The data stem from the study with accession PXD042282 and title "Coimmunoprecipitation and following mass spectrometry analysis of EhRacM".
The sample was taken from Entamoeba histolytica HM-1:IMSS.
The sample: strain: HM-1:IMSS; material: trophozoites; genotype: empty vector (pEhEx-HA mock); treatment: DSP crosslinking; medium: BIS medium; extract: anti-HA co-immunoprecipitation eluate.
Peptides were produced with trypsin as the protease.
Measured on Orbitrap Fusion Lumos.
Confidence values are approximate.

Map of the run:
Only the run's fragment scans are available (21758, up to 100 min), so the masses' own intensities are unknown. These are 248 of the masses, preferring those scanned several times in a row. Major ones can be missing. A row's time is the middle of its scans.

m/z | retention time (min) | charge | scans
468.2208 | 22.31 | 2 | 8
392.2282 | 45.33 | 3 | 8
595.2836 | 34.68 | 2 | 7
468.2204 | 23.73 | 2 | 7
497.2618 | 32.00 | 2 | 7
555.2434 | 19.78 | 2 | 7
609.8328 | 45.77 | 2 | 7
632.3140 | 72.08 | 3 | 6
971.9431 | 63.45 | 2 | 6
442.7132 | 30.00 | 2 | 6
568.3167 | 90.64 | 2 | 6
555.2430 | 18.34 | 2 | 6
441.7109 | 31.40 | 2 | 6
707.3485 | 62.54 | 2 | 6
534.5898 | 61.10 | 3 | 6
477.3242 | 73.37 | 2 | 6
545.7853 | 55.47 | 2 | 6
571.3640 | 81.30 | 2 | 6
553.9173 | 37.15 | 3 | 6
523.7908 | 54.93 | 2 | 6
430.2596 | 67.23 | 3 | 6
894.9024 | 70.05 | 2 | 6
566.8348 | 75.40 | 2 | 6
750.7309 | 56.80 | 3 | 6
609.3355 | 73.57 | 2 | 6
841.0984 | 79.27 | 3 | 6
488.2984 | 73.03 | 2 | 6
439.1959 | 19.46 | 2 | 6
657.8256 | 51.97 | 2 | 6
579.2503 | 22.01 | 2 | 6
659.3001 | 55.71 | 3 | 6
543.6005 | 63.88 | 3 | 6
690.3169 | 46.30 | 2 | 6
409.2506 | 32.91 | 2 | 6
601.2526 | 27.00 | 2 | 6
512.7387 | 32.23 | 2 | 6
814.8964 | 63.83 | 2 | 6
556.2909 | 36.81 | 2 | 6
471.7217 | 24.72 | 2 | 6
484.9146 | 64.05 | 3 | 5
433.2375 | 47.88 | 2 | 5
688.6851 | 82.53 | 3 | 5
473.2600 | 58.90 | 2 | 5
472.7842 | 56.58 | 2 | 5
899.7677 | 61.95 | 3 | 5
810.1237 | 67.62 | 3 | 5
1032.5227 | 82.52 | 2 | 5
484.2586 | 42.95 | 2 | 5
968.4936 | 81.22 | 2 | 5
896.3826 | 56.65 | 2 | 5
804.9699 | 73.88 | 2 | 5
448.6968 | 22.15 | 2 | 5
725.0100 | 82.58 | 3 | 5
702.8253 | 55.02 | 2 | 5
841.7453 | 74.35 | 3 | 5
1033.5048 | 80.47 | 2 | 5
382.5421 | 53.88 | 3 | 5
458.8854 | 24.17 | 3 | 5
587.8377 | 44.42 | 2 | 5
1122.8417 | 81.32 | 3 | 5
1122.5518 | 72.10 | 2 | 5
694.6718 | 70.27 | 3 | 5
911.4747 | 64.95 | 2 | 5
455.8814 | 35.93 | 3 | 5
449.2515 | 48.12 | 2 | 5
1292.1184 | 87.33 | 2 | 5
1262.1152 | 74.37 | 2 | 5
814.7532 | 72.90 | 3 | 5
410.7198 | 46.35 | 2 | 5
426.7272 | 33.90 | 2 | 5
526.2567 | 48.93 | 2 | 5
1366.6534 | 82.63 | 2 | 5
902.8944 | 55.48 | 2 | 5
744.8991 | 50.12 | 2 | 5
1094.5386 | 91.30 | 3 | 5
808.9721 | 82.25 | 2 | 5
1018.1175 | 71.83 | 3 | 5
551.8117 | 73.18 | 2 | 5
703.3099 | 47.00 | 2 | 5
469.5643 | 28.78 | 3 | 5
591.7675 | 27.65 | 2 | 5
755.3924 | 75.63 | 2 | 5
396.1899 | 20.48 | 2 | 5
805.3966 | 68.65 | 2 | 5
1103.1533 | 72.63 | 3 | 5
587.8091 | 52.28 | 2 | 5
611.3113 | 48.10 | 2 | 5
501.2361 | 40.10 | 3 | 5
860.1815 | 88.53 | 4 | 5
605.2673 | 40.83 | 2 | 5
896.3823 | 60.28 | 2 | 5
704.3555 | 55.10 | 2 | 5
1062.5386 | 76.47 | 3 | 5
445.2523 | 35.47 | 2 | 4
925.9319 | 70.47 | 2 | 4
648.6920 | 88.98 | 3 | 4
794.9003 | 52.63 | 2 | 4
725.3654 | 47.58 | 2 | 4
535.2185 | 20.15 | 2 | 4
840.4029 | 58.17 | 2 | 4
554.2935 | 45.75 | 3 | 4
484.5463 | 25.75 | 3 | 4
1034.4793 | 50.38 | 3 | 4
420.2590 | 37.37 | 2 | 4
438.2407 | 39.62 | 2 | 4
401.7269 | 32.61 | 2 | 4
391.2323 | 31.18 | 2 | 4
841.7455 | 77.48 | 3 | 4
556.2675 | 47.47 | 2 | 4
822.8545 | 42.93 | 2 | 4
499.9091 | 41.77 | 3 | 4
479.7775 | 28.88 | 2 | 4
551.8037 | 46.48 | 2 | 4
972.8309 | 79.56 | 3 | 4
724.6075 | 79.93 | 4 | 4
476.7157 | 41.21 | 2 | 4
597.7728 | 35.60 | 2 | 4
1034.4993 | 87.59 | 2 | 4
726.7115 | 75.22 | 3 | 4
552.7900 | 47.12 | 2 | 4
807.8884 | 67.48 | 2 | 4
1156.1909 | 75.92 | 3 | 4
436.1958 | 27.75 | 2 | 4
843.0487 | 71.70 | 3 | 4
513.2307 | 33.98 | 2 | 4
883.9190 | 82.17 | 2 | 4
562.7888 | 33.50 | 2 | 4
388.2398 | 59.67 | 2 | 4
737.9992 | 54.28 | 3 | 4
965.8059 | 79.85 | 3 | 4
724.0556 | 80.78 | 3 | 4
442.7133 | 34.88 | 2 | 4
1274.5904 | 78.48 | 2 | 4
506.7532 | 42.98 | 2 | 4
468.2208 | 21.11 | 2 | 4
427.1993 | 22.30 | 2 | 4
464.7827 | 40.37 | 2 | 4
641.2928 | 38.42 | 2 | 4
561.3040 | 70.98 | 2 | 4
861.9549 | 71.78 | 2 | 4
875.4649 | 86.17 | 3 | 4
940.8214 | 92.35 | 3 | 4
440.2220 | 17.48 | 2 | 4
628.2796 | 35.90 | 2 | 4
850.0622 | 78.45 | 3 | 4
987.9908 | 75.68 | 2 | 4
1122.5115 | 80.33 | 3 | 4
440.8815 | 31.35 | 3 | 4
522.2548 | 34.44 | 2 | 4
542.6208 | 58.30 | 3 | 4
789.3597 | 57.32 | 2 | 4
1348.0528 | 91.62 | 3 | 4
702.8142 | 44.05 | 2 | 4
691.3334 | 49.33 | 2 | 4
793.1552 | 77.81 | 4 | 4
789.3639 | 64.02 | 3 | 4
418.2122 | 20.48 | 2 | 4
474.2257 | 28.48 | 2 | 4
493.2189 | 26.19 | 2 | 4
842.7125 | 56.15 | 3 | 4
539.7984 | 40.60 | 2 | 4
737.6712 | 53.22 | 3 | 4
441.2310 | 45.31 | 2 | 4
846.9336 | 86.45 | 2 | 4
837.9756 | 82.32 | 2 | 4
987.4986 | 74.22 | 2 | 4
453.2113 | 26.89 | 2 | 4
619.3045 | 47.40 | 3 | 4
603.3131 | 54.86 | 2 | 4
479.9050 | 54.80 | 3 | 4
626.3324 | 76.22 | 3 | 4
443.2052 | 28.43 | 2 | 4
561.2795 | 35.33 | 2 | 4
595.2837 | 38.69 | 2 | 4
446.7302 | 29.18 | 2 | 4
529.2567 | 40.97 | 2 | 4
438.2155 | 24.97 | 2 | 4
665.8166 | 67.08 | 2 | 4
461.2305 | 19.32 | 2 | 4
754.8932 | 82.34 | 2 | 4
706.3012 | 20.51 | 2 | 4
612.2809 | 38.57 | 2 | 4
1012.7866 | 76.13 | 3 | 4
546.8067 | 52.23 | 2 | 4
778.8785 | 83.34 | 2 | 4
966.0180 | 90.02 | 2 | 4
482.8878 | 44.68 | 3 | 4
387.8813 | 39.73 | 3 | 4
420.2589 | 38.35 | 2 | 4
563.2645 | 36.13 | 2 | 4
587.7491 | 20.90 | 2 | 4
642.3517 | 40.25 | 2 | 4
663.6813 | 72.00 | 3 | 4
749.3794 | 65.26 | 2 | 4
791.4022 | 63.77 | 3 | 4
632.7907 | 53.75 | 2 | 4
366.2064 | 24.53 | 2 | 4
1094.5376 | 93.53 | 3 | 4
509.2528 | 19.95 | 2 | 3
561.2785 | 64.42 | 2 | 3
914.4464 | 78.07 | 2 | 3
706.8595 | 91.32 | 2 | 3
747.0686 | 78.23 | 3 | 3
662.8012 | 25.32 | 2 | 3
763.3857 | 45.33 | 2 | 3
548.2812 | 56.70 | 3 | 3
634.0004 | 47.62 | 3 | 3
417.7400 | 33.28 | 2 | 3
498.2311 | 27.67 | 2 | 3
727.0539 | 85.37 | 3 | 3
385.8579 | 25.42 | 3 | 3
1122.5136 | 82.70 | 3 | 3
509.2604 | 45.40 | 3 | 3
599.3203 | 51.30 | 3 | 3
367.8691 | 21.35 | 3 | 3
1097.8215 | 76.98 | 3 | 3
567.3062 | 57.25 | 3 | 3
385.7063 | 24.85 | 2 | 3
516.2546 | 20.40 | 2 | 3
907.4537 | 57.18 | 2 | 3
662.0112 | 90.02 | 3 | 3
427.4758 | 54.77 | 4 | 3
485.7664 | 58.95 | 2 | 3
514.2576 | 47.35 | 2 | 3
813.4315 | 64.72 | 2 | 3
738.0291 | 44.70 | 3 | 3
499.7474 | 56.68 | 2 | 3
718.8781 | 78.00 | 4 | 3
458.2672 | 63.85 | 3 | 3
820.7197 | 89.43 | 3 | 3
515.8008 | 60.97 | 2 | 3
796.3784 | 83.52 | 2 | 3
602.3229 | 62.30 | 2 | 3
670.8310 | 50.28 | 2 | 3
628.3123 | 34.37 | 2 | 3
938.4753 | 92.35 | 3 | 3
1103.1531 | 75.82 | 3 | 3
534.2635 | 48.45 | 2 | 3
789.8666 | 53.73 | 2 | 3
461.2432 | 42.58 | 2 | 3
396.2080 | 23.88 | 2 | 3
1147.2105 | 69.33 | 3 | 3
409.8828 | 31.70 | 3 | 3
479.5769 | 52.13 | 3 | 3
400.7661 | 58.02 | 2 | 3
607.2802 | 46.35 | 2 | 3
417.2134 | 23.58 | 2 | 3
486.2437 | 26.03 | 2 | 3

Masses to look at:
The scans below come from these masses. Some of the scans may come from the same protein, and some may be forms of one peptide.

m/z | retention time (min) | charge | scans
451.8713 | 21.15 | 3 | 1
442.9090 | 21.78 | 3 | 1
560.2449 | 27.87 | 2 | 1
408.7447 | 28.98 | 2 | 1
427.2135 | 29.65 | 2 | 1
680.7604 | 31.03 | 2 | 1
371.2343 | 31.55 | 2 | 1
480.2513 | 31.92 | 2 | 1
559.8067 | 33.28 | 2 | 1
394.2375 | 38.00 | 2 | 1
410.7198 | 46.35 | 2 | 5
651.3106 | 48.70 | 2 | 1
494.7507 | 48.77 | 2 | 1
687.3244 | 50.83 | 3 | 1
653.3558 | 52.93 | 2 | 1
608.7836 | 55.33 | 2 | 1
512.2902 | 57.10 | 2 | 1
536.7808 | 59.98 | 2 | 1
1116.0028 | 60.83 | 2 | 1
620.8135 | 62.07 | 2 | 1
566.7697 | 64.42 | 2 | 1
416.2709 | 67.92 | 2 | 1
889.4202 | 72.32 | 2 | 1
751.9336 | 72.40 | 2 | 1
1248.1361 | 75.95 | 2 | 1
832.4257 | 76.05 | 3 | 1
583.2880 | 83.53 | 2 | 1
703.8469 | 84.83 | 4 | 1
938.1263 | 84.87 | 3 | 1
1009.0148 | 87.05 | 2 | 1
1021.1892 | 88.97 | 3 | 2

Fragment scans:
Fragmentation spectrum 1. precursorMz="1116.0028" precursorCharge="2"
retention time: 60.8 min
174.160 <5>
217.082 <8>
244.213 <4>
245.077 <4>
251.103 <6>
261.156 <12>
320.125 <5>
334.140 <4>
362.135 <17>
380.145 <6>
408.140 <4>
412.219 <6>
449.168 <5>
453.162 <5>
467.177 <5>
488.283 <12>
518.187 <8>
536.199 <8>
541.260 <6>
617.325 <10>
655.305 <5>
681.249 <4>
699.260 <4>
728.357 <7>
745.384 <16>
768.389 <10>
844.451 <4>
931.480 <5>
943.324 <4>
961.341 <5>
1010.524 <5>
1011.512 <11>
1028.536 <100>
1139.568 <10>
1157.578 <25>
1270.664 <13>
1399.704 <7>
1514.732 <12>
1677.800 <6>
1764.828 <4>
Ranking:
* DTYSSYDELEPSVQENINK [0.99]
Fragment matches: 217.082 [b2], 245.077 [internal DE], 251.103 [internal YS], 261.156 [y2], 362.135 [b3-H2O], 380.145 [b3], 408.140 [internal YDE], 412.219 [internal PSVQ], 449.168 [b4-H2O], 453.162 [internal SSYD], 467.177 [b4], 488.283 [y4], 536.199 [b5-H2O], 541.260 [internal PSVQE], 617.325 [y5], 655.305 [internal PSVQEN], 699.260 [b6-H2O], 728.357 [y6-NH3], 745.384 [y6], 844.451 [y7], 931.480 [y8], 943.324 [b8-H2O], 961.341 [b8], 1010.524 [y9-H2O], 1011.512 [y9-NH3], 1028.536 [y9], 1139.568 [y10-H2O], 1157.578 [y10], 1270.664 [y11], 1399.704 [y12], 1514.732 [y13], 1677.800 [y14], 1764.828 [y15]

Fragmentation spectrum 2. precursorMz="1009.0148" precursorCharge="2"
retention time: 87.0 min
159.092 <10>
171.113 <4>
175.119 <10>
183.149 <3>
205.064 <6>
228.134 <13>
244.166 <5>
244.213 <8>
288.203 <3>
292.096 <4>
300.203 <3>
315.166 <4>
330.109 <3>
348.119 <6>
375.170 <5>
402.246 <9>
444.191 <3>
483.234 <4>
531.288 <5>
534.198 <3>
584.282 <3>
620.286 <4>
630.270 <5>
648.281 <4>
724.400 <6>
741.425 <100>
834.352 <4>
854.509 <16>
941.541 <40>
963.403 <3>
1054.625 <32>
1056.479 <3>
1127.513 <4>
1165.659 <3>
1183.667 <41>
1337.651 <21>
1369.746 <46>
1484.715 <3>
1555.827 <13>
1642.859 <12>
Ranking:
* AVGM[+15.9949]SWWELSIPIENIR [0.99]
Fragment matches: 159.092 [imm. W], 171.113 [b2], 175.119 [y1], 205.064 [internal GM[+15.9949]], 228.134 [b3], 288.203 [y2], 292.096 [internal GM[+15.9949]S], 375.170 [b4], 402.246 [y3], 444.191 [b5-H2O], 531.288 [y4], 584.282 [b6-CH4SO], 620.286 [a6], 630.270 [b6-H2O], 648.281 [b6], 724.400 [y6-NH3], 741.425 [y6], 854.509 [y7], 941.541 [y8], 963.403 [b8], 1054.625 [y9], 1165.659 [y10-H2O], 1183.667 [y10], 1369.746 [y11], 1555.827 [y12], 1642.859 [y13]

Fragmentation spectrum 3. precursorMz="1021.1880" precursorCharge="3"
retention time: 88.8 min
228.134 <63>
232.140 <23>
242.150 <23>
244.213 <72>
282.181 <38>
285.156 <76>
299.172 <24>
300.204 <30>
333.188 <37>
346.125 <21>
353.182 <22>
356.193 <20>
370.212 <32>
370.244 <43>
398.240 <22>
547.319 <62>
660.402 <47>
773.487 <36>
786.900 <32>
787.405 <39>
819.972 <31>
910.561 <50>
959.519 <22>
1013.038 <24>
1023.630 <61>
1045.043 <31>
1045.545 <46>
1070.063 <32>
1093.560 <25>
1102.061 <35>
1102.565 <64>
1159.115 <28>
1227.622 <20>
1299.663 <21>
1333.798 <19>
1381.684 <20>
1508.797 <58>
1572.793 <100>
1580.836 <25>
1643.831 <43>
Ranking:
* LSVTTDELNGDYDLQNM[+15.9949]ILHLITITGR [0.90]
Fragment matches: 232.140 [y2], 282.181 [b3-H2O], 285.156 [internal LNG], 333.188 [y3], 346.125 [internal TDE], 356.193 [internal LQN], 547.319 [y5], 660.402 [y6], 773.487 [y7], 819.972 [y14++], 1013.038 [y18-CH4SO++], 1023.630 [y9], 1045.043 [y18++], 1045.545 [y18++ iso1], 1070.063 [y19-CH4SO++], 1102.061 [y19++], 1102.565 [y19++ iso1], 1333.798 [y12-CH4SO], 1381.684 [y24++]

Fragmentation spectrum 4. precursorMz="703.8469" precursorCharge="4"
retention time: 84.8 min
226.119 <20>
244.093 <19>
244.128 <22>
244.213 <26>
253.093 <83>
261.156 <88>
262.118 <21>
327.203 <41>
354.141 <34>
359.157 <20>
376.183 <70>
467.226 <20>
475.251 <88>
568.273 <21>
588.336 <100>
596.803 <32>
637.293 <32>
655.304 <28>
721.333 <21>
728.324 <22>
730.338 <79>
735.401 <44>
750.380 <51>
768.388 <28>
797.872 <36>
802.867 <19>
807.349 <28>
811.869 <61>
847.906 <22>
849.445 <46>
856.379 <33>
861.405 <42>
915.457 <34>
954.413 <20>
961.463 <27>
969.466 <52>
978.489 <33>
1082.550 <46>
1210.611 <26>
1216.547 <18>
Ranking:
* DHTLTSLFGEDKDYVIENFLVDNK [0.99]
Fragment matches: 244.093 [internal EN], 244.128 [y2-NH3], 253.093 [b2], 261.156 [y2], 262.118 [internal NF], 354.141 [b3], 359.157 [y3-NH3], 376.183 [y3], 467.226 [b4], 475.251 [y4], 568.273 [b5], 588.336 [y5], 637.293 [b6-H2O], 655.304 [b6], 721.333 [b13-H2O++], 730.338 [b13++], 735.401 [y6], 750.380 [b7-H2O], 768.388 [b7], 802.867 [b14-H2O++], 811.869 [b14++], 849.445 [y7], 861.405 [b15++], 915.457 [b8], 961.463 [y8-NH3], 978.489 [y8], 1216.547 [b11]

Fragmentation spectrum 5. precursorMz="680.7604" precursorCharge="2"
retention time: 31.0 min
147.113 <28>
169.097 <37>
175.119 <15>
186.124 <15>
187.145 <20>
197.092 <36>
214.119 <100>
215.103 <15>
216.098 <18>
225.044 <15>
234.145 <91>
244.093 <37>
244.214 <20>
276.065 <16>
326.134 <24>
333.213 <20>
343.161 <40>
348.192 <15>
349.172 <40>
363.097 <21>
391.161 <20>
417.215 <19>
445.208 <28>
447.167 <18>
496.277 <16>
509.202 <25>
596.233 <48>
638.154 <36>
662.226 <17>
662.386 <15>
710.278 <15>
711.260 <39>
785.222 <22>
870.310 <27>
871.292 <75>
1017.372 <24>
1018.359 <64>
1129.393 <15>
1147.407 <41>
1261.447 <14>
Ranking: unassigned

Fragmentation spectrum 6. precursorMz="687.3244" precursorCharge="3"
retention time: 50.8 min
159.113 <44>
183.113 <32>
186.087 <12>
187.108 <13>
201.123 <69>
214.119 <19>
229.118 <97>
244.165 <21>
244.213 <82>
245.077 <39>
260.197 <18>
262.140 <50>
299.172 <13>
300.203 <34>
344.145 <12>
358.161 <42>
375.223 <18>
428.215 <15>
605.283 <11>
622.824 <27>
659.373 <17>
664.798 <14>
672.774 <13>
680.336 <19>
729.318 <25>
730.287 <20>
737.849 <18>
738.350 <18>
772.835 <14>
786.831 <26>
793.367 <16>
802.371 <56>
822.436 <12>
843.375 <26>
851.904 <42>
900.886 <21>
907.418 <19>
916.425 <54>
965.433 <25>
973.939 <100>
Ranking:
* IDEVEDDERHYGNLIDK [0.99]
Fragment matches: 201.123 [a2], 229.118 [b2], 245.077 [internal DE], 262.140 [y2], 344.145 [internal DEV], 358.161 [b3], 375.223 [y3], 622.824 [y10++], 659.373 [y6], 680.336 [y11++], 737.849 [y12++], 738.350 [y12++ iso1], 786.831 [b13++], 793.367 [y13-H2O++], 802.371 [y13++], 822.436 [y7], 843.375 [b14++], 851.904 [y14++], 907.418 [y15-H2O++], 916.425 [y15++], 965.433 [y16-NH3++], 973.939 [y16++]

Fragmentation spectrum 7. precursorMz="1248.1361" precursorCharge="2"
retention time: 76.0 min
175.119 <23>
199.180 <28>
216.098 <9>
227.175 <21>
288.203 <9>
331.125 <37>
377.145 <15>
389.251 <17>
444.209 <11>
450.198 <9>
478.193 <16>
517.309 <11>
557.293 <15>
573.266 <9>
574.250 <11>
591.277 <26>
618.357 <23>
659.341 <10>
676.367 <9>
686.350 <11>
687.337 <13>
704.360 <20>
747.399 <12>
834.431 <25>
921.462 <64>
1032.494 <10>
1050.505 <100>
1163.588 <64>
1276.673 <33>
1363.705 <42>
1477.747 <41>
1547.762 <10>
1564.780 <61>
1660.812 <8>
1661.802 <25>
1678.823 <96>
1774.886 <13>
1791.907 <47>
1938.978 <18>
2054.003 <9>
Ranking:
* IITNDFLNSNSLIESSETQTLR [0.99]
Fragment matches: 175.119 [y1], 199.180 [a2], 216.098 [internal TN], 227.175 [b2], 288.203 [y2], 331.125 [internal TND], 377.145 [internal NDF], 389.251 [y3], 444.209 [internal ITND], 478.193 [internal TNDF], 517.309 [y4], 557.293 [b5], 618.357 [y5], 676.367 [a6], 686.350 [b6-H2O], 687.337 [b6-NH3], 704.360 [b6], 747.399 [y6], 834.431 [y7], 921.462 [y8], 1032.494 [y9-H2O], 1050.505 [y9], 1163.588 [y10], 1276.673 [y11], 1363.705 [y12], 1477.747 [y13], 1547.762 [y14-NH3], 1564.780 [y14], 1660.812 [y15-H2O], 1661.802 [y15-NH3], 1678.823 [y15], 1774.886 [y16-NH3], 1791.907 [y16], 1938.978 [y17], 2054.003 [y18]

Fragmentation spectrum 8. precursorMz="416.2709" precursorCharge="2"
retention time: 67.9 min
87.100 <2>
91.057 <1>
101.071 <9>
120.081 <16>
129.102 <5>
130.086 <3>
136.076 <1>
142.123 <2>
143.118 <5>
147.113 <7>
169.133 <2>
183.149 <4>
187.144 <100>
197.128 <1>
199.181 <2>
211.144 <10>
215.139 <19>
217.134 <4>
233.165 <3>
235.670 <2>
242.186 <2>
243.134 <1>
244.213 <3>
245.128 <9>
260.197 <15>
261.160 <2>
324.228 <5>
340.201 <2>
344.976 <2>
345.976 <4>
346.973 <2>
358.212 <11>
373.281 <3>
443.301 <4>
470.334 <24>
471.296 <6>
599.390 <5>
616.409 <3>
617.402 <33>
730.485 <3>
Ranking:
* TLFPIIK [0.99]
Fragment matches: 120.081 [imm. F], 129.102 [y1-H2O], 130.086 [y1-NH3], 147.113 [y1], 183.149 [internal PI-CO], 187.144 [a2], 197.128 [b2-H2O], 211.144 [internal PI], 215.139 [b2], 217.134 [internal FP-CO], 233.165 [internal LF-CO], 235.670 [y4++], 242.186 [y2-H2O], 245.128 [internal FP], 260.197 [y2], 261.160 [internal LF], 324.228 [internal PII], 358.212 [internal LFP], 373.281 [y3], 470.334 [y4], 471.296 [internal LFPI], 617.402 [y5], 730.485 [y6]

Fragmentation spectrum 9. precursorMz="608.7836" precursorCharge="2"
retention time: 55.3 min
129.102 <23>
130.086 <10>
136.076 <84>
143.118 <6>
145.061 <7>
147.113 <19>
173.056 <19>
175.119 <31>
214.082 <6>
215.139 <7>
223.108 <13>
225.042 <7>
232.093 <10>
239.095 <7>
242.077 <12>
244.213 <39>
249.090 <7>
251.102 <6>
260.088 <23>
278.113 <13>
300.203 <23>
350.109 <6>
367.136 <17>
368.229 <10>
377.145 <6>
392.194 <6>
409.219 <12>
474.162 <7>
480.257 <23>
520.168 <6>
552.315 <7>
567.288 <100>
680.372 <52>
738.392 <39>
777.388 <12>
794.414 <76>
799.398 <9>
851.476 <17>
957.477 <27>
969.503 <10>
Ranking:
* DGSYNLSASFR [0.99]
Fragment matches: 136.076 [imm. Y], 145.061 [a2], 173.056 [b2], 175.119 [y1], 223.108 [internal SY-CO], 232.093 [a3], 242.077 [b3-H2O], 251.102 [internal SY], 260.088 [b3], 278.113 [internal YN], 392.194 [y3-NH3], 409.219 [y3], 480.257 [y4], 520.168 [b5-NH3], 567.288 [y5], 680.372 [y6], 777.388 [y7-NH3], 794.414 [y7], 957.477 [y8]

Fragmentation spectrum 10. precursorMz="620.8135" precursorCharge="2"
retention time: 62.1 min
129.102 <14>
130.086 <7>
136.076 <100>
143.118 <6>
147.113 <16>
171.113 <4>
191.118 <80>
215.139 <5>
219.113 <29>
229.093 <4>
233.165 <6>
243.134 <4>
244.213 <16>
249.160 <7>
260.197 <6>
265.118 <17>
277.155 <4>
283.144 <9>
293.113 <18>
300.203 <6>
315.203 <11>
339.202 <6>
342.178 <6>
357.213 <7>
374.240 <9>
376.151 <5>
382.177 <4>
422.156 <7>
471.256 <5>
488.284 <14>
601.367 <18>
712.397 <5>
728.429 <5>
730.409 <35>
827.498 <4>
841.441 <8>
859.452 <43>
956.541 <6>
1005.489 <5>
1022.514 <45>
Ranking:
* AFYEELNNLK [0.99]
Fragment matches: 129.102 [y1-H2O], 130.086 [y1-NH3], 136.076 [imm. Y], 147.113 [y1], 191.118 [a2], 215.139 [internal EL-CO], 219.113 [b2], 229.093 [internal NN], 243.134 [internal EL], 260.197 [y2], 265.118 [internal YE-CO], 293.113 [internal YE], 342.178 [internal LNN], 357.213 [y3-NH3], 374.240 [y3], 382.177 [b3], 422.156 [internal YEE], 471.256 [y4-NH3], 488.284 [y4], 601.367 [y5], 712.397 [y6-H2O], 730.409 [y6], 841.441 [y7-H2O], 859.452 [y7], 1005.489 [y8-NH3], 1022.514 [y8]

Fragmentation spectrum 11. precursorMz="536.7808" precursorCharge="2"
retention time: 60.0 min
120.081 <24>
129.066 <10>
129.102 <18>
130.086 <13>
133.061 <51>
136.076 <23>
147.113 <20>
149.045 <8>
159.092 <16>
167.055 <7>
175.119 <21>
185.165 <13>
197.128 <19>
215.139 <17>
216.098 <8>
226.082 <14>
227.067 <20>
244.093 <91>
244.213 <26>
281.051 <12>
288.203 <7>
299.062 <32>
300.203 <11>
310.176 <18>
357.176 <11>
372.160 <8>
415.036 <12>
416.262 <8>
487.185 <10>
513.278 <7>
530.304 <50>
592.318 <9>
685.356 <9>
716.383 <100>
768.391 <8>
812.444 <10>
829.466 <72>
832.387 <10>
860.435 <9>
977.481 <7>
Ranking:
* DQLWNQLR [0.99]
Fragment matches: 159.092 [imm. W], 175.119 [y1], 216.098 [a2], 226.082 [b2-H2O], 227.067 [b2-NH3], 244.093 [b2], 288.203 [y2], 357.176 [b3], 416.262 [y3], 513.278 [y4-NH3], 530.304 [y4], 716.383 [y5], 812.444 [y6-NH3], 829.466 [y6]

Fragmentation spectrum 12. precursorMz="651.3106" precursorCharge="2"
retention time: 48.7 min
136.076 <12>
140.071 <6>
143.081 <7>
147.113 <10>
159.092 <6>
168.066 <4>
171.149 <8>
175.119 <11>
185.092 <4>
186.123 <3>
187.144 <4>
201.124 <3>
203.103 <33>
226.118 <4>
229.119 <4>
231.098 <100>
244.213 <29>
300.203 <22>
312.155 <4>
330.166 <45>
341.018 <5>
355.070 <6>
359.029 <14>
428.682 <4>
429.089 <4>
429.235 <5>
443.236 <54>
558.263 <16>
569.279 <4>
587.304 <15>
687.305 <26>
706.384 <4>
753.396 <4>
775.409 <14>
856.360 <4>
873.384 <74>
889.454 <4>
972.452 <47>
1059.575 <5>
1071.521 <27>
Ranking:
* TEVVWEDGPNR [0.99]
Fragment matches: 159.092 [imm. W], 175.119 [y1], 201.124 [internal EV-CO], 203.103 [a2], 229.119 [internal EV], 231.098 [b2], 312.155 [b3-H2O], 330.166 [b3], 428.682 [y7-NH3++], 429.235 [b4], 443.236 [y4], 558.263 [y5], 687.305 [y6], 856.360 [y7-NH3], 873.384 [y7], 972.452 [y8], 1071.521 [y9]

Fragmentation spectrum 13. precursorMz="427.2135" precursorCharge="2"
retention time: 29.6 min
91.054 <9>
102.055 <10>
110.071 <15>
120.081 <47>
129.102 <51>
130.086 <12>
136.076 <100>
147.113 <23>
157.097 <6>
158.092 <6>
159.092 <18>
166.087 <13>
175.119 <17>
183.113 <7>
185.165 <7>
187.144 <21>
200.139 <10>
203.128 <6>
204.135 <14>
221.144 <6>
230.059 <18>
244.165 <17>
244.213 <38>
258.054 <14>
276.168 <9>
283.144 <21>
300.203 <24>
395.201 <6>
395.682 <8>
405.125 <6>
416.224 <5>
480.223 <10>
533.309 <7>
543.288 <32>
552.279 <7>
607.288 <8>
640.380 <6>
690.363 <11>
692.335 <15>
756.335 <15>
Ranking:
* YFNANPK [0.98]
Fragment matches: 120.081 [imm. F], 129.102 [y1-H2O], 130.086 [y1-NH3], 136.076 [imm. Y], 147.113 [y1], 244.165 [y2], 283.144 [a2], 543.288 [y5], 690.363 [y6]

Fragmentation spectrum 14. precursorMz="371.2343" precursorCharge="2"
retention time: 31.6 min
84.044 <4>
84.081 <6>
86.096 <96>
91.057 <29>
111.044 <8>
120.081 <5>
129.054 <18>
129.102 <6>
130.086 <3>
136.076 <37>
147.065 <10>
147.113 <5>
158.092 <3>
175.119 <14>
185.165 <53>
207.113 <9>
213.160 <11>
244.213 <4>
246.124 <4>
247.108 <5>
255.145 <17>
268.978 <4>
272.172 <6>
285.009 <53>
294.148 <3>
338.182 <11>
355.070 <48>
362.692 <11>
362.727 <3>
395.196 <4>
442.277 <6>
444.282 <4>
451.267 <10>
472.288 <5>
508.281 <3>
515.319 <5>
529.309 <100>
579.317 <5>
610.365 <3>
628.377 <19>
Ranking:
* IVSAVPR [0.99]
Fragment matches: 86.096 [imm. L/I], 158.092 [y1-NH3], 175.119 [y1], 185.165 [a2], 213.160 [b2], 255.145 [y2-NH3], 272.172 [y2], 442.277 [y4], 529.309 [y5], 610.365 [y6-H2O], 628.377 [y6]

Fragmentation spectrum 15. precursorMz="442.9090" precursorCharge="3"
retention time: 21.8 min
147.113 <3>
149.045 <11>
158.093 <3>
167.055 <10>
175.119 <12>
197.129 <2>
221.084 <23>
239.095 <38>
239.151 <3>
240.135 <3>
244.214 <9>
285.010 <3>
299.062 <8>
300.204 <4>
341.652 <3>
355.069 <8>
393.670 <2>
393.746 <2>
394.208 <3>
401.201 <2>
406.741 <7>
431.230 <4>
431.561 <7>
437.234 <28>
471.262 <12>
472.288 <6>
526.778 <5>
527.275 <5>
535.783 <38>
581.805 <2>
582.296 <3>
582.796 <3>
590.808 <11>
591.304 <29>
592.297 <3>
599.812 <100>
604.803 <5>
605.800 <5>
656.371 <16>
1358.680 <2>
Ranking:
* KQEERPSPLSR [0.99]
Fragment matches: 158.093 [y1-NH3], 175.119 [y1], 239.151 [b2-H2O], 240.135 [b2-NH3], 406.741 [y7++], 437.234 [precursor-NH3+++], 471.262 [y8++], 472.288 [y4], 526.778 [y9-H2O++], 527.275 [y9-NH3++], 535.783 [y9++], 590.808 [y10-H2O++], 591.304 [y10-NH3++], 599.812 [y10++], 656.371 [y6]

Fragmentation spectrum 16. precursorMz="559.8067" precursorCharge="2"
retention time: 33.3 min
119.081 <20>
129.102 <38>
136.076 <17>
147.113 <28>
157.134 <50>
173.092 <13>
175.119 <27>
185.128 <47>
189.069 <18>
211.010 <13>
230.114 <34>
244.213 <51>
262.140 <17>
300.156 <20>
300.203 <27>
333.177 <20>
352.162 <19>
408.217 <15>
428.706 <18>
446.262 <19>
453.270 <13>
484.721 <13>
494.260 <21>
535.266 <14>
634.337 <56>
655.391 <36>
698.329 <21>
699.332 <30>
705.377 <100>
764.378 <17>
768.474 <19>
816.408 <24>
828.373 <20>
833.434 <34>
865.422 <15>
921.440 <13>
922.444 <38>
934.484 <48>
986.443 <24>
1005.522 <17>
Ranking:
* LATQASTLADK [0.99]
Fragment matches: 129.102 [y1-H2O], 147.113 [y1], 157.134 [a2], 173.092 [internal AT], 185.128 [b2], 230.114 [internal TQ], 262.140 [y2], 300.156 [internal LAD], 333.177 [y3], 408.217 [y8-H2O++], 446.262 [y4], 494.260 [y10-H2O++], 634.337 [y6], 705.377 [y7], 816.408 [y8-NH3], 833.434 [y8], 934.484 [y9], 1005.522 [y10]

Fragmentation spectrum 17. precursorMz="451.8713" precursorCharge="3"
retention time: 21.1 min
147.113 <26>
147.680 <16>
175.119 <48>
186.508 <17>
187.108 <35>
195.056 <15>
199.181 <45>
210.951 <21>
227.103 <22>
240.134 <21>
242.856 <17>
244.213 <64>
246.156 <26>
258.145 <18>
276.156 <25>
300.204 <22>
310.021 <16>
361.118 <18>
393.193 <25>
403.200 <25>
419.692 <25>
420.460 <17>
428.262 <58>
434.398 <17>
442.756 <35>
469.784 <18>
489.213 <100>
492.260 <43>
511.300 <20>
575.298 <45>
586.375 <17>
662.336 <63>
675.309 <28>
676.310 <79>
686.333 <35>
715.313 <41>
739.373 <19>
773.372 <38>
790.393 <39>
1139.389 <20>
Ranking:
* KAEC[+57.0215]PEM[+15.9949]VM[+15.9949]AR [0.98]
Fragment matches: 175.119 [y1], 246.156 [y2], 361.118 [internal AEC[+57.0215]], 393.193 [y3], 428.262 [y4-CH4SO], 489.213 [b4], 492.260 [y4], 575.298 [y5-CH4SO], 715.313 [b6]

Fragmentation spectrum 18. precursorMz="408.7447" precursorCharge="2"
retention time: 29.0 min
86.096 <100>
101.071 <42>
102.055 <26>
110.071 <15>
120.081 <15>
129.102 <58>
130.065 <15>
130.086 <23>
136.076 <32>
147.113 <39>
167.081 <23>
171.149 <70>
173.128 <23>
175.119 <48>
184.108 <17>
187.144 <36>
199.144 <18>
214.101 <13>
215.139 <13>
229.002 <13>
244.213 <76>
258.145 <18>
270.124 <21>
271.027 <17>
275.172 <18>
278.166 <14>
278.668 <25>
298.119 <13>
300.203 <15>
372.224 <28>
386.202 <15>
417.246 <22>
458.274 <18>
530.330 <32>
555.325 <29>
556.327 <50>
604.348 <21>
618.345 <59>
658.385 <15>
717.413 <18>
Ranking:
* VVTLEQK [0.98]
Fragment matches: 86.096 [imm. L/I], 101.071 [imm. Q], 102.055 [imm. E], 129.102 [y1-H2O], 130.086 [y1-NH3], 147.113 [y1], 171.149 [a2], 199.144 [b2], 258.145 [y2-NH3], 275.172 [y2], 386.202 [y3-H2O], 618.345 [y5], 717.413 [y6]

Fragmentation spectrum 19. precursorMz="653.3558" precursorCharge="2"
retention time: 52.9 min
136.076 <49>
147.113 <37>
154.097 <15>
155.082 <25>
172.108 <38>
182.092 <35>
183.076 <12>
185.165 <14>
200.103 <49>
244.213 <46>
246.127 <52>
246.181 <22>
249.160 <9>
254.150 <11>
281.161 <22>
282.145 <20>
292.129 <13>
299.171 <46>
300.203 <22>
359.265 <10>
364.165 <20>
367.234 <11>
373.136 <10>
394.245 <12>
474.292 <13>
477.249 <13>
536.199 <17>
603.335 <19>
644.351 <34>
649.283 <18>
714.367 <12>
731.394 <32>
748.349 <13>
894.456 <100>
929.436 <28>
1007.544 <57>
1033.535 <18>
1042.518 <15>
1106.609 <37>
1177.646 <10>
Ranking:
* QAVIYQEDIVK [0.99]
Fragment matches: 136.076 [imm. Y], 147.113 [y1], 172.108 [a2], 182.092 [b2-H2O], 183.076 [b2-NH3], 200.103 [b2], 246.181 [y2], 281.161 [b3-H2O], 282.145 [b3-NH3], 292.129 [internal YQ], 299.171 [b3], 359.265 [y3], 373.136 [internal QED], 394.245 [b4-H2O], 474.292 [y4], 536.199 [internal YQED], 603.335 [y5], 644.351 [precursor-H2O++], 714.367 [y6-NH3], 731.394 [y6], 894.456 [y7], 929.436 [b8-H2O], 1007.544 [y8], 1042.518 [b9-H2O], 1106.609 [y9], 1177.646 [y10]

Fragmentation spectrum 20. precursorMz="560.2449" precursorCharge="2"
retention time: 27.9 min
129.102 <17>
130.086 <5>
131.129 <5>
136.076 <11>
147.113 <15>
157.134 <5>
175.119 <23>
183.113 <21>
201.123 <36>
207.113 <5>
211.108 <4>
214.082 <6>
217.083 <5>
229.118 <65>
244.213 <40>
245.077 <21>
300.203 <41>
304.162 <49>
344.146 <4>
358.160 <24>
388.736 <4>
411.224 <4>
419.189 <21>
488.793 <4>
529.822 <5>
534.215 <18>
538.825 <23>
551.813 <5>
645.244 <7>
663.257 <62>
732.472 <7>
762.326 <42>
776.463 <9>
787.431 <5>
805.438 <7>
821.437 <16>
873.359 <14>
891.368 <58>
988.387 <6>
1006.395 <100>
Ranking:
* IDEVEDDER [0.99]
Fragment matches: 175.119 [y1], 201.123 [a2], 211.108 [b2-H2O], 217.083 [internal DE-CO], 229.118 [b2], 245.077 [internal DE], 304.162 [y2], 344.146 [internal DEV], 358.160 [b3], 419.189 [y3], 534.215 [y4], 645.244 [y5-H2O], 663.257 [y5], 762.326 [y6], 873.359 [y7-H2O], 891.368 [y7], 988.387 [y8-H2O], 1006.395 [y8]

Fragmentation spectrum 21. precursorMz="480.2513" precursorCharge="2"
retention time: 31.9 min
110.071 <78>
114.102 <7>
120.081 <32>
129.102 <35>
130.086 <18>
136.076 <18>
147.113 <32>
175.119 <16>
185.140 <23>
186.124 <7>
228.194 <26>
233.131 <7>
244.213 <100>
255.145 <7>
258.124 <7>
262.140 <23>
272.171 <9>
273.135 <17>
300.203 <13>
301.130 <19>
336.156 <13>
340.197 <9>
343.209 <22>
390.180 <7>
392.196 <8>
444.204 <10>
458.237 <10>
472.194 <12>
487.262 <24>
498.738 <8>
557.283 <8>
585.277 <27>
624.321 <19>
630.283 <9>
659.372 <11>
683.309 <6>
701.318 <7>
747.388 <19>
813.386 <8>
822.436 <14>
Compared with scan 6, the neutral mass is about 1100.46 Da lighter. Shared peaks include scan 6's y2, y6 and y7.
Ranking:
* HYGNLIDK [0.99]
Fragment matches: 110.071 [imm. H], 129.102 [y1-H2O], 130.086 [y1-NH3], 136.076 [imm. Y], 147.113 [y1], 262.140 [y2], 273.135 [a2], 301.130 [b2], 472.194 [b4], 557.283 [a5], 585.277 [b5], 659.372 [y6], 813.386 [b7], 822.436 [y7]

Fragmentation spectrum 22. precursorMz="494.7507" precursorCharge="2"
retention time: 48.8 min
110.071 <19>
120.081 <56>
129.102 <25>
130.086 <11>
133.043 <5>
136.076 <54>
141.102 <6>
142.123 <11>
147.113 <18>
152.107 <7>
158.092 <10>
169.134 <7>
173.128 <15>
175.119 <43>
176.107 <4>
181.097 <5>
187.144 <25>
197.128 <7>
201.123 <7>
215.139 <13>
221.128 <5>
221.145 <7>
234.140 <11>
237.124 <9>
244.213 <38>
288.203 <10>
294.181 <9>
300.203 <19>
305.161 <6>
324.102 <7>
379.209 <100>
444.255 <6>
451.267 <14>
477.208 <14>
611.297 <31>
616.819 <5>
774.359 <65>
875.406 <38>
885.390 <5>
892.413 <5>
Ranking:
* LTYC[+57.0215]YIR [0.99]
Fragment matches: 133.043 [imm. C(cam)], 136.076 [imm. Y], 158.092 [y1-NH3], 175.119 [y1], 187.144 [a2], 197.128 [b2-H2O], 215.139 [b2], 288.203 [y2], 324.102 [internal YC[+57.0215]], 451.267 [y3], 611.297 [y4], 774.359 [y5], 875.406 [y6]

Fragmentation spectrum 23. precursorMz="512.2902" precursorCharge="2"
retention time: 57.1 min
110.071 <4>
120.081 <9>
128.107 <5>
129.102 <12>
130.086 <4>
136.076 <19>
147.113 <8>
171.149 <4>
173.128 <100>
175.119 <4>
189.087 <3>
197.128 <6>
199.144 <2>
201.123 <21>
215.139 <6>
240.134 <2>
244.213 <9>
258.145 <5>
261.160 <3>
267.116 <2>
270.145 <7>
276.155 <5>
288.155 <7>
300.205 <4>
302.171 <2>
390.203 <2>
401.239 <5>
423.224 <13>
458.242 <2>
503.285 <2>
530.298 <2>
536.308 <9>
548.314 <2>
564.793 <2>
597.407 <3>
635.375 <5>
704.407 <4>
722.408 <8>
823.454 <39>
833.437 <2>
Ranking:
* TVTSVLFEK [0.99]
Fragment matches: 120.081 [imm. F], 129.102 [y1-H2O], 130.086 [y1-NH3], 147.113 [y1], 173.128 [a2], 189.087 [internal TS], 201.123 [b2], 258.145 [y2-H2O], 261.160 [internal LF], 270.145 [internal VTS-H2O], 276.155 [y2], 288.155 [internal VTS], 302.171 [b3], 390.203 [internal LFE], 401.239 [internal TSVL], 423.224 [y3], 503.285 [precursor-H2O++], 536.308 [y4], 635.375 [y5], 722.408 [y6], 823.454 [y7]

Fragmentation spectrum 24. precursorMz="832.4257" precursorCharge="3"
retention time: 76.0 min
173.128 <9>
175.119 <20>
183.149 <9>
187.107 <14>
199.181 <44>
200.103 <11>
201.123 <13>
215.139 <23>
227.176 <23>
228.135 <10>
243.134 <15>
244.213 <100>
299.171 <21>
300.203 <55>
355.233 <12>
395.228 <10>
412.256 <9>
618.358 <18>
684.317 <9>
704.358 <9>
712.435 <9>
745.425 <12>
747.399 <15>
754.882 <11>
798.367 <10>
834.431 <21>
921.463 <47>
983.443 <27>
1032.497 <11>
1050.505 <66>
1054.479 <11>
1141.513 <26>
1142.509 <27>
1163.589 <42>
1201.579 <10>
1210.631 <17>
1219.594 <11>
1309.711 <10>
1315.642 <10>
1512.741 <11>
Same neutral mass as scan 7, in a different charge state and at about the same time. Shared peaks include scan 7's b6, y1, y5, y6, y7, y8, y9 and y10.
Ranking:
* IITNDFLNSNSLIESSETQTLR [0.90]
Fragment matches: 173.128 [internal SL-CO], 175.119 [y1], 199.181 [a2], 201.123 [internal SL], 215.139 [internal IT], 227.176 [b2], 228.135 [internal LN], 243.134 [internal IE], 618.358 [y5], 704.358 [b6], 747.399 [y6], 834.431 [y7], 921.463 [y8], 1032.497 [y9-H2O], 1050.505 [y9], 1163.589 [y10], 1201.579 [b11-H2O], 1219.594 [b11], 1315.642 [b12-NH3]
Another precursor seems to contribute: QAVIIGYFSDASVSAGQNSDATYK (3+, m/z 831.40): 200.103 [b2], 299.171 [b3], 412.256 [b4], 684.317 [y6], 745.425 [b7], 798.367 [y7], 983.443 [y9], 1054.479 [y10], 1141.513 [y11]

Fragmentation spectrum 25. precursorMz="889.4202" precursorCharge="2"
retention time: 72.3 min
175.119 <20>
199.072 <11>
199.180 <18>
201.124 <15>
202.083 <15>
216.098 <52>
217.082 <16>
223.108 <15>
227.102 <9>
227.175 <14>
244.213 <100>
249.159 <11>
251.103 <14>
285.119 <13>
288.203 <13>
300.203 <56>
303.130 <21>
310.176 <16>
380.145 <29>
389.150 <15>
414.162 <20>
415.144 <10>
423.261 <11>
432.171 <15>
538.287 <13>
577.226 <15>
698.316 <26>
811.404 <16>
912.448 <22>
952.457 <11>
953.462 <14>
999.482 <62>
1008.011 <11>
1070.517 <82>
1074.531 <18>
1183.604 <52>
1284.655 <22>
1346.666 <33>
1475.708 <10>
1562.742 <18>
Ranking:
* TNSEYLASTLC[+57.0215]DLYK [0.99]
Fragment matches: 199.072 [b2-NH3], 202.083 [internal NS], 216.098 [b2], 217.082 [internal SE], 285.119 [b3-H2O], 303.130 [b3], 310.176 [y2], 380.145 [internal SEY], 389.150 [internal LC[+57.0215]D], 414.162 [b4-H2O], 415.144 [b4-NH3], 423.261 [y3], 432.171 [b4], 538.287 [y4], 577.226 [b5-H2O], 698.316 [y5], 811.404 [y6], 912.448 [y7], 999.482 [y8], 1070.517 [y9], 1183.604 [y10], 1346.666 [y11], 1475.708 [y12], 1562.742 [y13]

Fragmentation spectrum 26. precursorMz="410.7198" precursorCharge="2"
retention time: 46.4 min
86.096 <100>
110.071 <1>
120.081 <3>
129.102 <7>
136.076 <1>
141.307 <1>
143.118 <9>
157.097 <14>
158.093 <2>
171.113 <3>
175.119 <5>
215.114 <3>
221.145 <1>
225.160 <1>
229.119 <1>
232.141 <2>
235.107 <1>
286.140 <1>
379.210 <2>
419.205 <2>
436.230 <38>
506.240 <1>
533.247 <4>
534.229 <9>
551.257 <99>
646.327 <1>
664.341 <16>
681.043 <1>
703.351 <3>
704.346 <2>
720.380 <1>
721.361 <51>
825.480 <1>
Ranking: none found

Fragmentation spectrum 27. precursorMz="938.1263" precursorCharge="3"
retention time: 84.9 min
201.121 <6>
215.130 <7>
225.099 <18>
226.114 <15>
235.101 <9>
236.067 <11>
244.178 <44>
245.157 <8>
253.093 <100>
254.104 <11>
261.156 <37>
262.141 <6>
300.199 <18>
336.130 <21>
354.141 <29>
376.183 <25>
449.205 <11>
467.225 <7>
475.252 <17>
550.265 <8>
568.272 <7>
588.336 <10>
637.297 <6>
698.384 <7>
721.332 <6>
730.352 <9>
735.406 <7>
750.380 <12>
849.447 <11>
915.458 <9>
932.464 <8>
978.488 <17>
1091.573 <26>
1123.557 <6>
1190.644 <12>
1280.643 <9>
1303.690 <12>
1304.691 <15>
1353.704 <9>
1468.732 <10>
The same neutral mass as scan 4, in a different charge state and at about the same time. Shared peaks include that scan's b8, y2, y3, y4, y5, y6, y7 and y8.
Ranking:
* DHTLTSLFGEDKDYVIENFLVDNK [0.99]
Fragment matches: 201.121 [internal SL], 225.099 [a2], 253.093 [b2], 261.156 [y2], 336.130 [b3-H2O], 354.141 [b3], 376.183 [y3], 467.225 [b4], 475.252 [y4], 550.265 [b5-H2O], 568.272 [b5], 588.336 [y5], 637.297 [b6-H2O], 721.332 [b13-H2O++], 735.406 [y6], 750.380 [b7-H2O], 849.447 [y7], 915.458 [b8], 978.488 [y8], 1091.573 [y9], 1190.644 [y10], 1280.643 [y22++], 1353.704 [y11], 1468.732 [y12]

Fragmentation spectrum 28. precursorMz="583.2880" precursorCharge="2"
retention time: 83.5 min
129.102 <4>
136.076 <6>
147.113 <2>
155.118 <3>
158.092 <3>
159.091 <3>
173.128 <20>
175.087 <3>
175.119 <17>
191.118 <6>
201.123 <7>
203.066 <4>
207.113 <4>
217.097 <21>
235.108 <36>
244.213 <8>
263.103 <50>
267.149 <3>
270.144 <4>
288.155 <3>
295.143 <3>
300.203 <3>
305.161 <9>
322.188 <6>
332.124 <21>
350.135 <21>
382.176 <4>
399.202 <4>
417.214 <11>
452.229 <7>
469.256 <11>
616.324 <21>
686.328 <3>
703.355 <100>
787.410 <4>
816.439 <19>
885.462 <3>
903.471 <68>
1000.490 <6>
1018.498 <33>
Ranking:
* FDSISFFFR [0.99]
Fragment matches: 158.092 [y1-NH3], 173.128 [internal SI-CO], 175.119 [y1], 201.123 [internal SI], 203.066 [internal DS], 235.108 [a2], 263.103 [b2], 267.149 [internal FF-CO], 270.144 [internal SIS-H2O], 288.155 [internal SIS], 295.143 [internal FF], 305.161 [y2-NH3], 322.188 [y2], 332.124 [b3-H2O], 350.135 [b3], 382.176 [internal SFF], 452.229 [y3-NH3], 469.256 [y3], 616.324 [y4], 686.328 [y5-NH3], 703.355 [y5], 816.439 [y6], 885.462 [y7-H2O], 903.471 [y7], 1000.490 [y8-H2O], 1018.498 [y8]

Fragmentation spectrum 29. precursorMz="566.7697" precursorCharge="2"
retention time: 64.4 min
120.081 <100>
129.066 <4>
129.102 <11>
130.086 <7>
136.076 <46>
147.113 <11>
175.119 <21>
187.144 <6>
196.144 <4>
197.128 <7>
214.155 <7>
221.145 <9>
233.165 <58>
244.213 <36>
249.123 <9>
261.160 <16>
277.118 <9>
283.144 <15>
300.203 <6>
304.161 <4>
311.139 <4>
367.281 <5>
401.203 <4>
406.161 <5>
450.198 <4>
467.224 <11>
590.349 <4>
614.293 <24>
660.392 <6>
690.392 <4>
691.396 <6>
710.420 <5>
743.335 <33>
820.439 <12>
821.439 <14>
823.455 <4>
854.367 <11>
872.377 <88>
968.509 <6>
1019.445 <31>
Ranking:
* LFEEFYER [0.99]
Fragment matches: 120.081 [imm. F], 136.076 [imm. Y], 175.119 [y1], 233.165 [a2], 249.123 [internal FE-CO], 261.160 [b2], 277.118 [internal FE], 283.144 [internal FY-CO], 304.161 [y2], 311.139 [internal FY], 406.161 [internal FEE], 450.198 [y3-NH3], 467.224 [y3], 614.293 [y4], 743.335 [y5], 854.367 [y6-H2O], 872.377 [y6], 1019.445 [y7]

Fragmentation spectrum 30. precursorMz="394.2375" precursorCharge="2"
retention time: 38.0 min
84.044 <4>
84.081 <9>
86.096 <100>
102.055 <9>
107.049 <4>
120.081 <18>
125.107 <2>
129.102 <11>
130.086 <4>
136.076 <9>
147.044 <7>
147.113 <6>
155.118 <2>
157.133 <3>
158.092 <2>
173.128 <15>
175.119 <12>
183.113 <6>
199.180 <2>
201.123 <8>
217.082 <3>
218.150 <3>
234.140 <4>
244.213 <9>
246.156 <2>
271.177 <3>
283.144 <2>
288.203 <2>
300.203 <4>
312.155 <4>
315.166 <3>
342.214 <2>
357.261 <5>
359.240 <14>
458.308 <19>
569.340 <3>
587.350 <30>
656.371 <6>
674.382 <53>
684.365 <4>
Ranking:
* LSEVAIR [0.99]
Fragment matches: 84.044 [imm. E-H2O], 86.096 [imm. L/I], 102.055 [imm. E], 158.092 [y1-NH3], 173.128 [a2], 175.119 [y1], 183.113 [b2-H2O], 201.123 [b2], 217.082 [internal SE], 271.177 [y2-NH3], 288.203 [y2], 312.155 [b3-H2O], 342.214 [y3-NH3], 359.240 [y3], 458.308 [y4], 569.340 [y5-H2O], 587.350 [y5], 656.371 [y6-H2O], 674.382 [y6]

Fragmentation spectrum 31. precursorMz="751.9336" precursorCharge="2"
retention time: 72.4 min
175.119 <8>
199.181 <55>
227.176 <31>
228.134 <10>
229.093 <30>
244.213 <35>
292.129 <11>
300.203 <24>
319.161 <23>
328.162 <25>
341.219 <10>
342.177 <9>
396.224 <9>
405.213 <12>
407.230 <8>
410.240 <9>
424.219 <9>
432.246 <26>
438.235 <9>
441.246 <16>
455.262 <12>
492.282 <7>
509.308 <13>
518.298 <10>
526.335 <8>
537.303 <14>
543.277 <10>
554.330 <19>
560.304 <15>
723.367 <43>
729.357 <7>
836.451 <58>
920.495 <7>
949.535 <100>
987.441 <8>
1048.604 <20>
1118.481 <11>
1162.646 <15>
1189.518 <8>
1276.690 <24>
Ranking:
* LLNNVILYQIGDK [0.99]
Fragment matches: 199.181 [a2], 227.176 [b2], 228.134 [internal LN], 229.093 [internal NN], 292.129 [internal YQ], 319.161 [y3], 328.162 [internal NNV], 341.219 [b3], 342.177 [internal LNN], 405.213 [internal LYQ], 432.246 [y4], 438.235 [b4-NH3], 441.246 [internal LNNV], 455.262 [b4], 518.298 [internal ILYQ], 526.335 [a5], 537.303 [b5-NH3], 543.277 [y5-NH3], 554.330 [b5], 560.304 [y5], 723.367 [y6], 836.451 [y7], 949.535 [y8], 1048.604 [y9], 1162.646 [y10], 1276.690 [y11]
Another precursor seems to contribute: VHIGATNLNFAMEEYVYER (3+, m/z 752.70): 175.119 [y1], 729.357 [y5], 920.495 [b9], 987.441 [y7], 1118.481 [y8], 1189.518 [y9]

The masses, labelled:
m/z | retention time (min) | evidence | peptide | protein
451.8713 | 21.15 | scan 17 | KAEC[+57.0215]PEM[+15.9949]VM[+15.9949]AR | Uncharacterized protein (C4LWE8)
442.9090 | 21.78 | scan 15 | KQEERPSPLSR | 4-alpha-glucanotransferase (C4M1J9)
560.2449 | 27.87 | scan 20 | IDEVEDDER | Uncharacterized protein (C4M3F8)
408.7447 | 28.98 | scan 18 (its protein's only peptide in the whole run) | VVTLEQK | Uncharacterized protein (C4LWE9) (rests on one peptide)
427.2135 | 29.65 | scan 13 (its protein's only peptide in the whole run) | YFNANPK | Molybdopterin cofactor sulfurase, putative (C4M1V6) (rests on one peptide)
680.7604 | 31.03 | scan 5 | not assigned | -
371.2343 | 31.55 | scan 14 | IVSAVPR | Uncharacterized protein (C4M3F8)
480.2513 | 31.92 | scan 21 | HYGNLIDK | Uncharacterized protein (C4M3F8)
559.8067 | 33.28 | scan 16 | LATQASTLADK | Uncharacterized protein (C4LWE8)
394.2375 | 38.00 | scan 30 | LSEVAIR | Uncharacterized protein (C4M3F8)
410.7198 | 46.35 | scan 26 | not assigned | -
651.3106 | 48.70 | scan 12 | TEVVWEDGPNR | 4-alpha-glucanotransferase (C4M1J9)
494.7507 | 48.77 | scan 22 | LTYC[+57.0215]YIR | 4-alpha-glucanotransferase (C4M1J9)
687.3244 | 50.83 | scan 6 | IDEVEDDERHYGNLIDK | Uncharacterized protein (C4M3F8)
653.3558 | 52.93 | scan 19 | QAVIYQEDIVK | 4-alpha-glucanotransferase (C4M1J9)
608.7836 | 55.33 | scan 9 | DGSYNLSASFR | 4-alpha-glucanotransferase (C4M1J9)
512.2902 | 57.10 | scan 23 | TVTSVLFEK | 4-alpha-glucanotransferase (C4M1J9)
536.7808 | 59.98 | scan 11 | DQLWNQLR | 4-alpha-glucanotransferase (C4M1J9)
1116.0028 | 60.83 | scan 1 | DTYSSYDELEPSVQENINK | 4-alpha-glucanotransferase (C4M1J9)
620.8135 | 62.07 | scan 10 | AFYEELNNLK | 4-alpha-glucanotransferase (C4M1J9)
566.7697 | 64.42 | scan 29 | LFEEFYER | 4-alpha-glucanotransferase (C4M1J9)
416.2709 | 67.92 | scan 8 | TLFPIIK | 4-alpha-glucanotransferase (C4M1J9)
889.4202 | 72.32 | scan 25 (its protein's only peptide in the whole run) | TNSEYLASTLC[+57.0215]DLYK | Maelstrom domain-containing protein (C4M9Z0) (rests on one peptide)
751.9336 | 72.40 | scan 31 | LLNNVILYQIGDK | 4-alpha-glucanotransferase (C4M1J9)
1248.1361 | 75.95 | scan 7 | IITNDFLNSNSLIESSETQTLR | 4-alpha-glucanotransferase (C4M1J9)
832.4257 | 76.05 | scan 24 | IITNDFLNSNSLIESSETQTLR | 4-alpha-glucanotransferase (C4M1J9)
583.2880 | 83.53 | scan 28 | FDSISFFFR | 4-alpha-glucanotransferase (C4M1J9)
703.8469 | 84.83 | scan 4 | DHTLTSLFGEDKDYVIENFLVDNK | 4-alpha-glucanotransferase (C4M1J9)
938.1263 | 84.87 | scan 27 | DHTLTSLFGEDKDYVIENFLVDNK | 4-alpha-glucanotransferase (C4M1J9)
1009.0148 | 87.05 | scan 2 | AVGM[+15.9949]SWWELSIPIENIR | 4-alpha-glucanotransferase (C4M1J9)
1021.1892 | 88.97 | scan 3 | LSVTTDELNGDYDLQNM[+15.9949]ILHLITITGR | 4-alpha-glucanotransferase (C4M1J9)

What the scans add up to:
- Scans 1, 2, 3, 4, 7, 8, 9, 10, 11, 12, 15, 19, 22, 23, 24, 27, 28, 29 and 31: 17 peptides of 4-alpha-glucanotransferase (EHI_084680, C4M1J9). These scans cover residues 103-113, 153-169, 181-191, 205-215, 340-348, 489-504, 539-580, 608-620, 629-655, 686-717, 725-732 and 796-822 of its 825 residues.
- Scans 6, 14, 20, 21 and 30: 5 peptides of Uncharacterized protein (EHI_017750, C4M3F8). These scans cover residues 34-57 and 102-108 of its 179 residues.
- Scans 16 and 17: 2 peptides of Uncharacterized protein (EHI_096350, C4LWE8). These scans cover residues 317-327 and 495-505 of its 530 residues.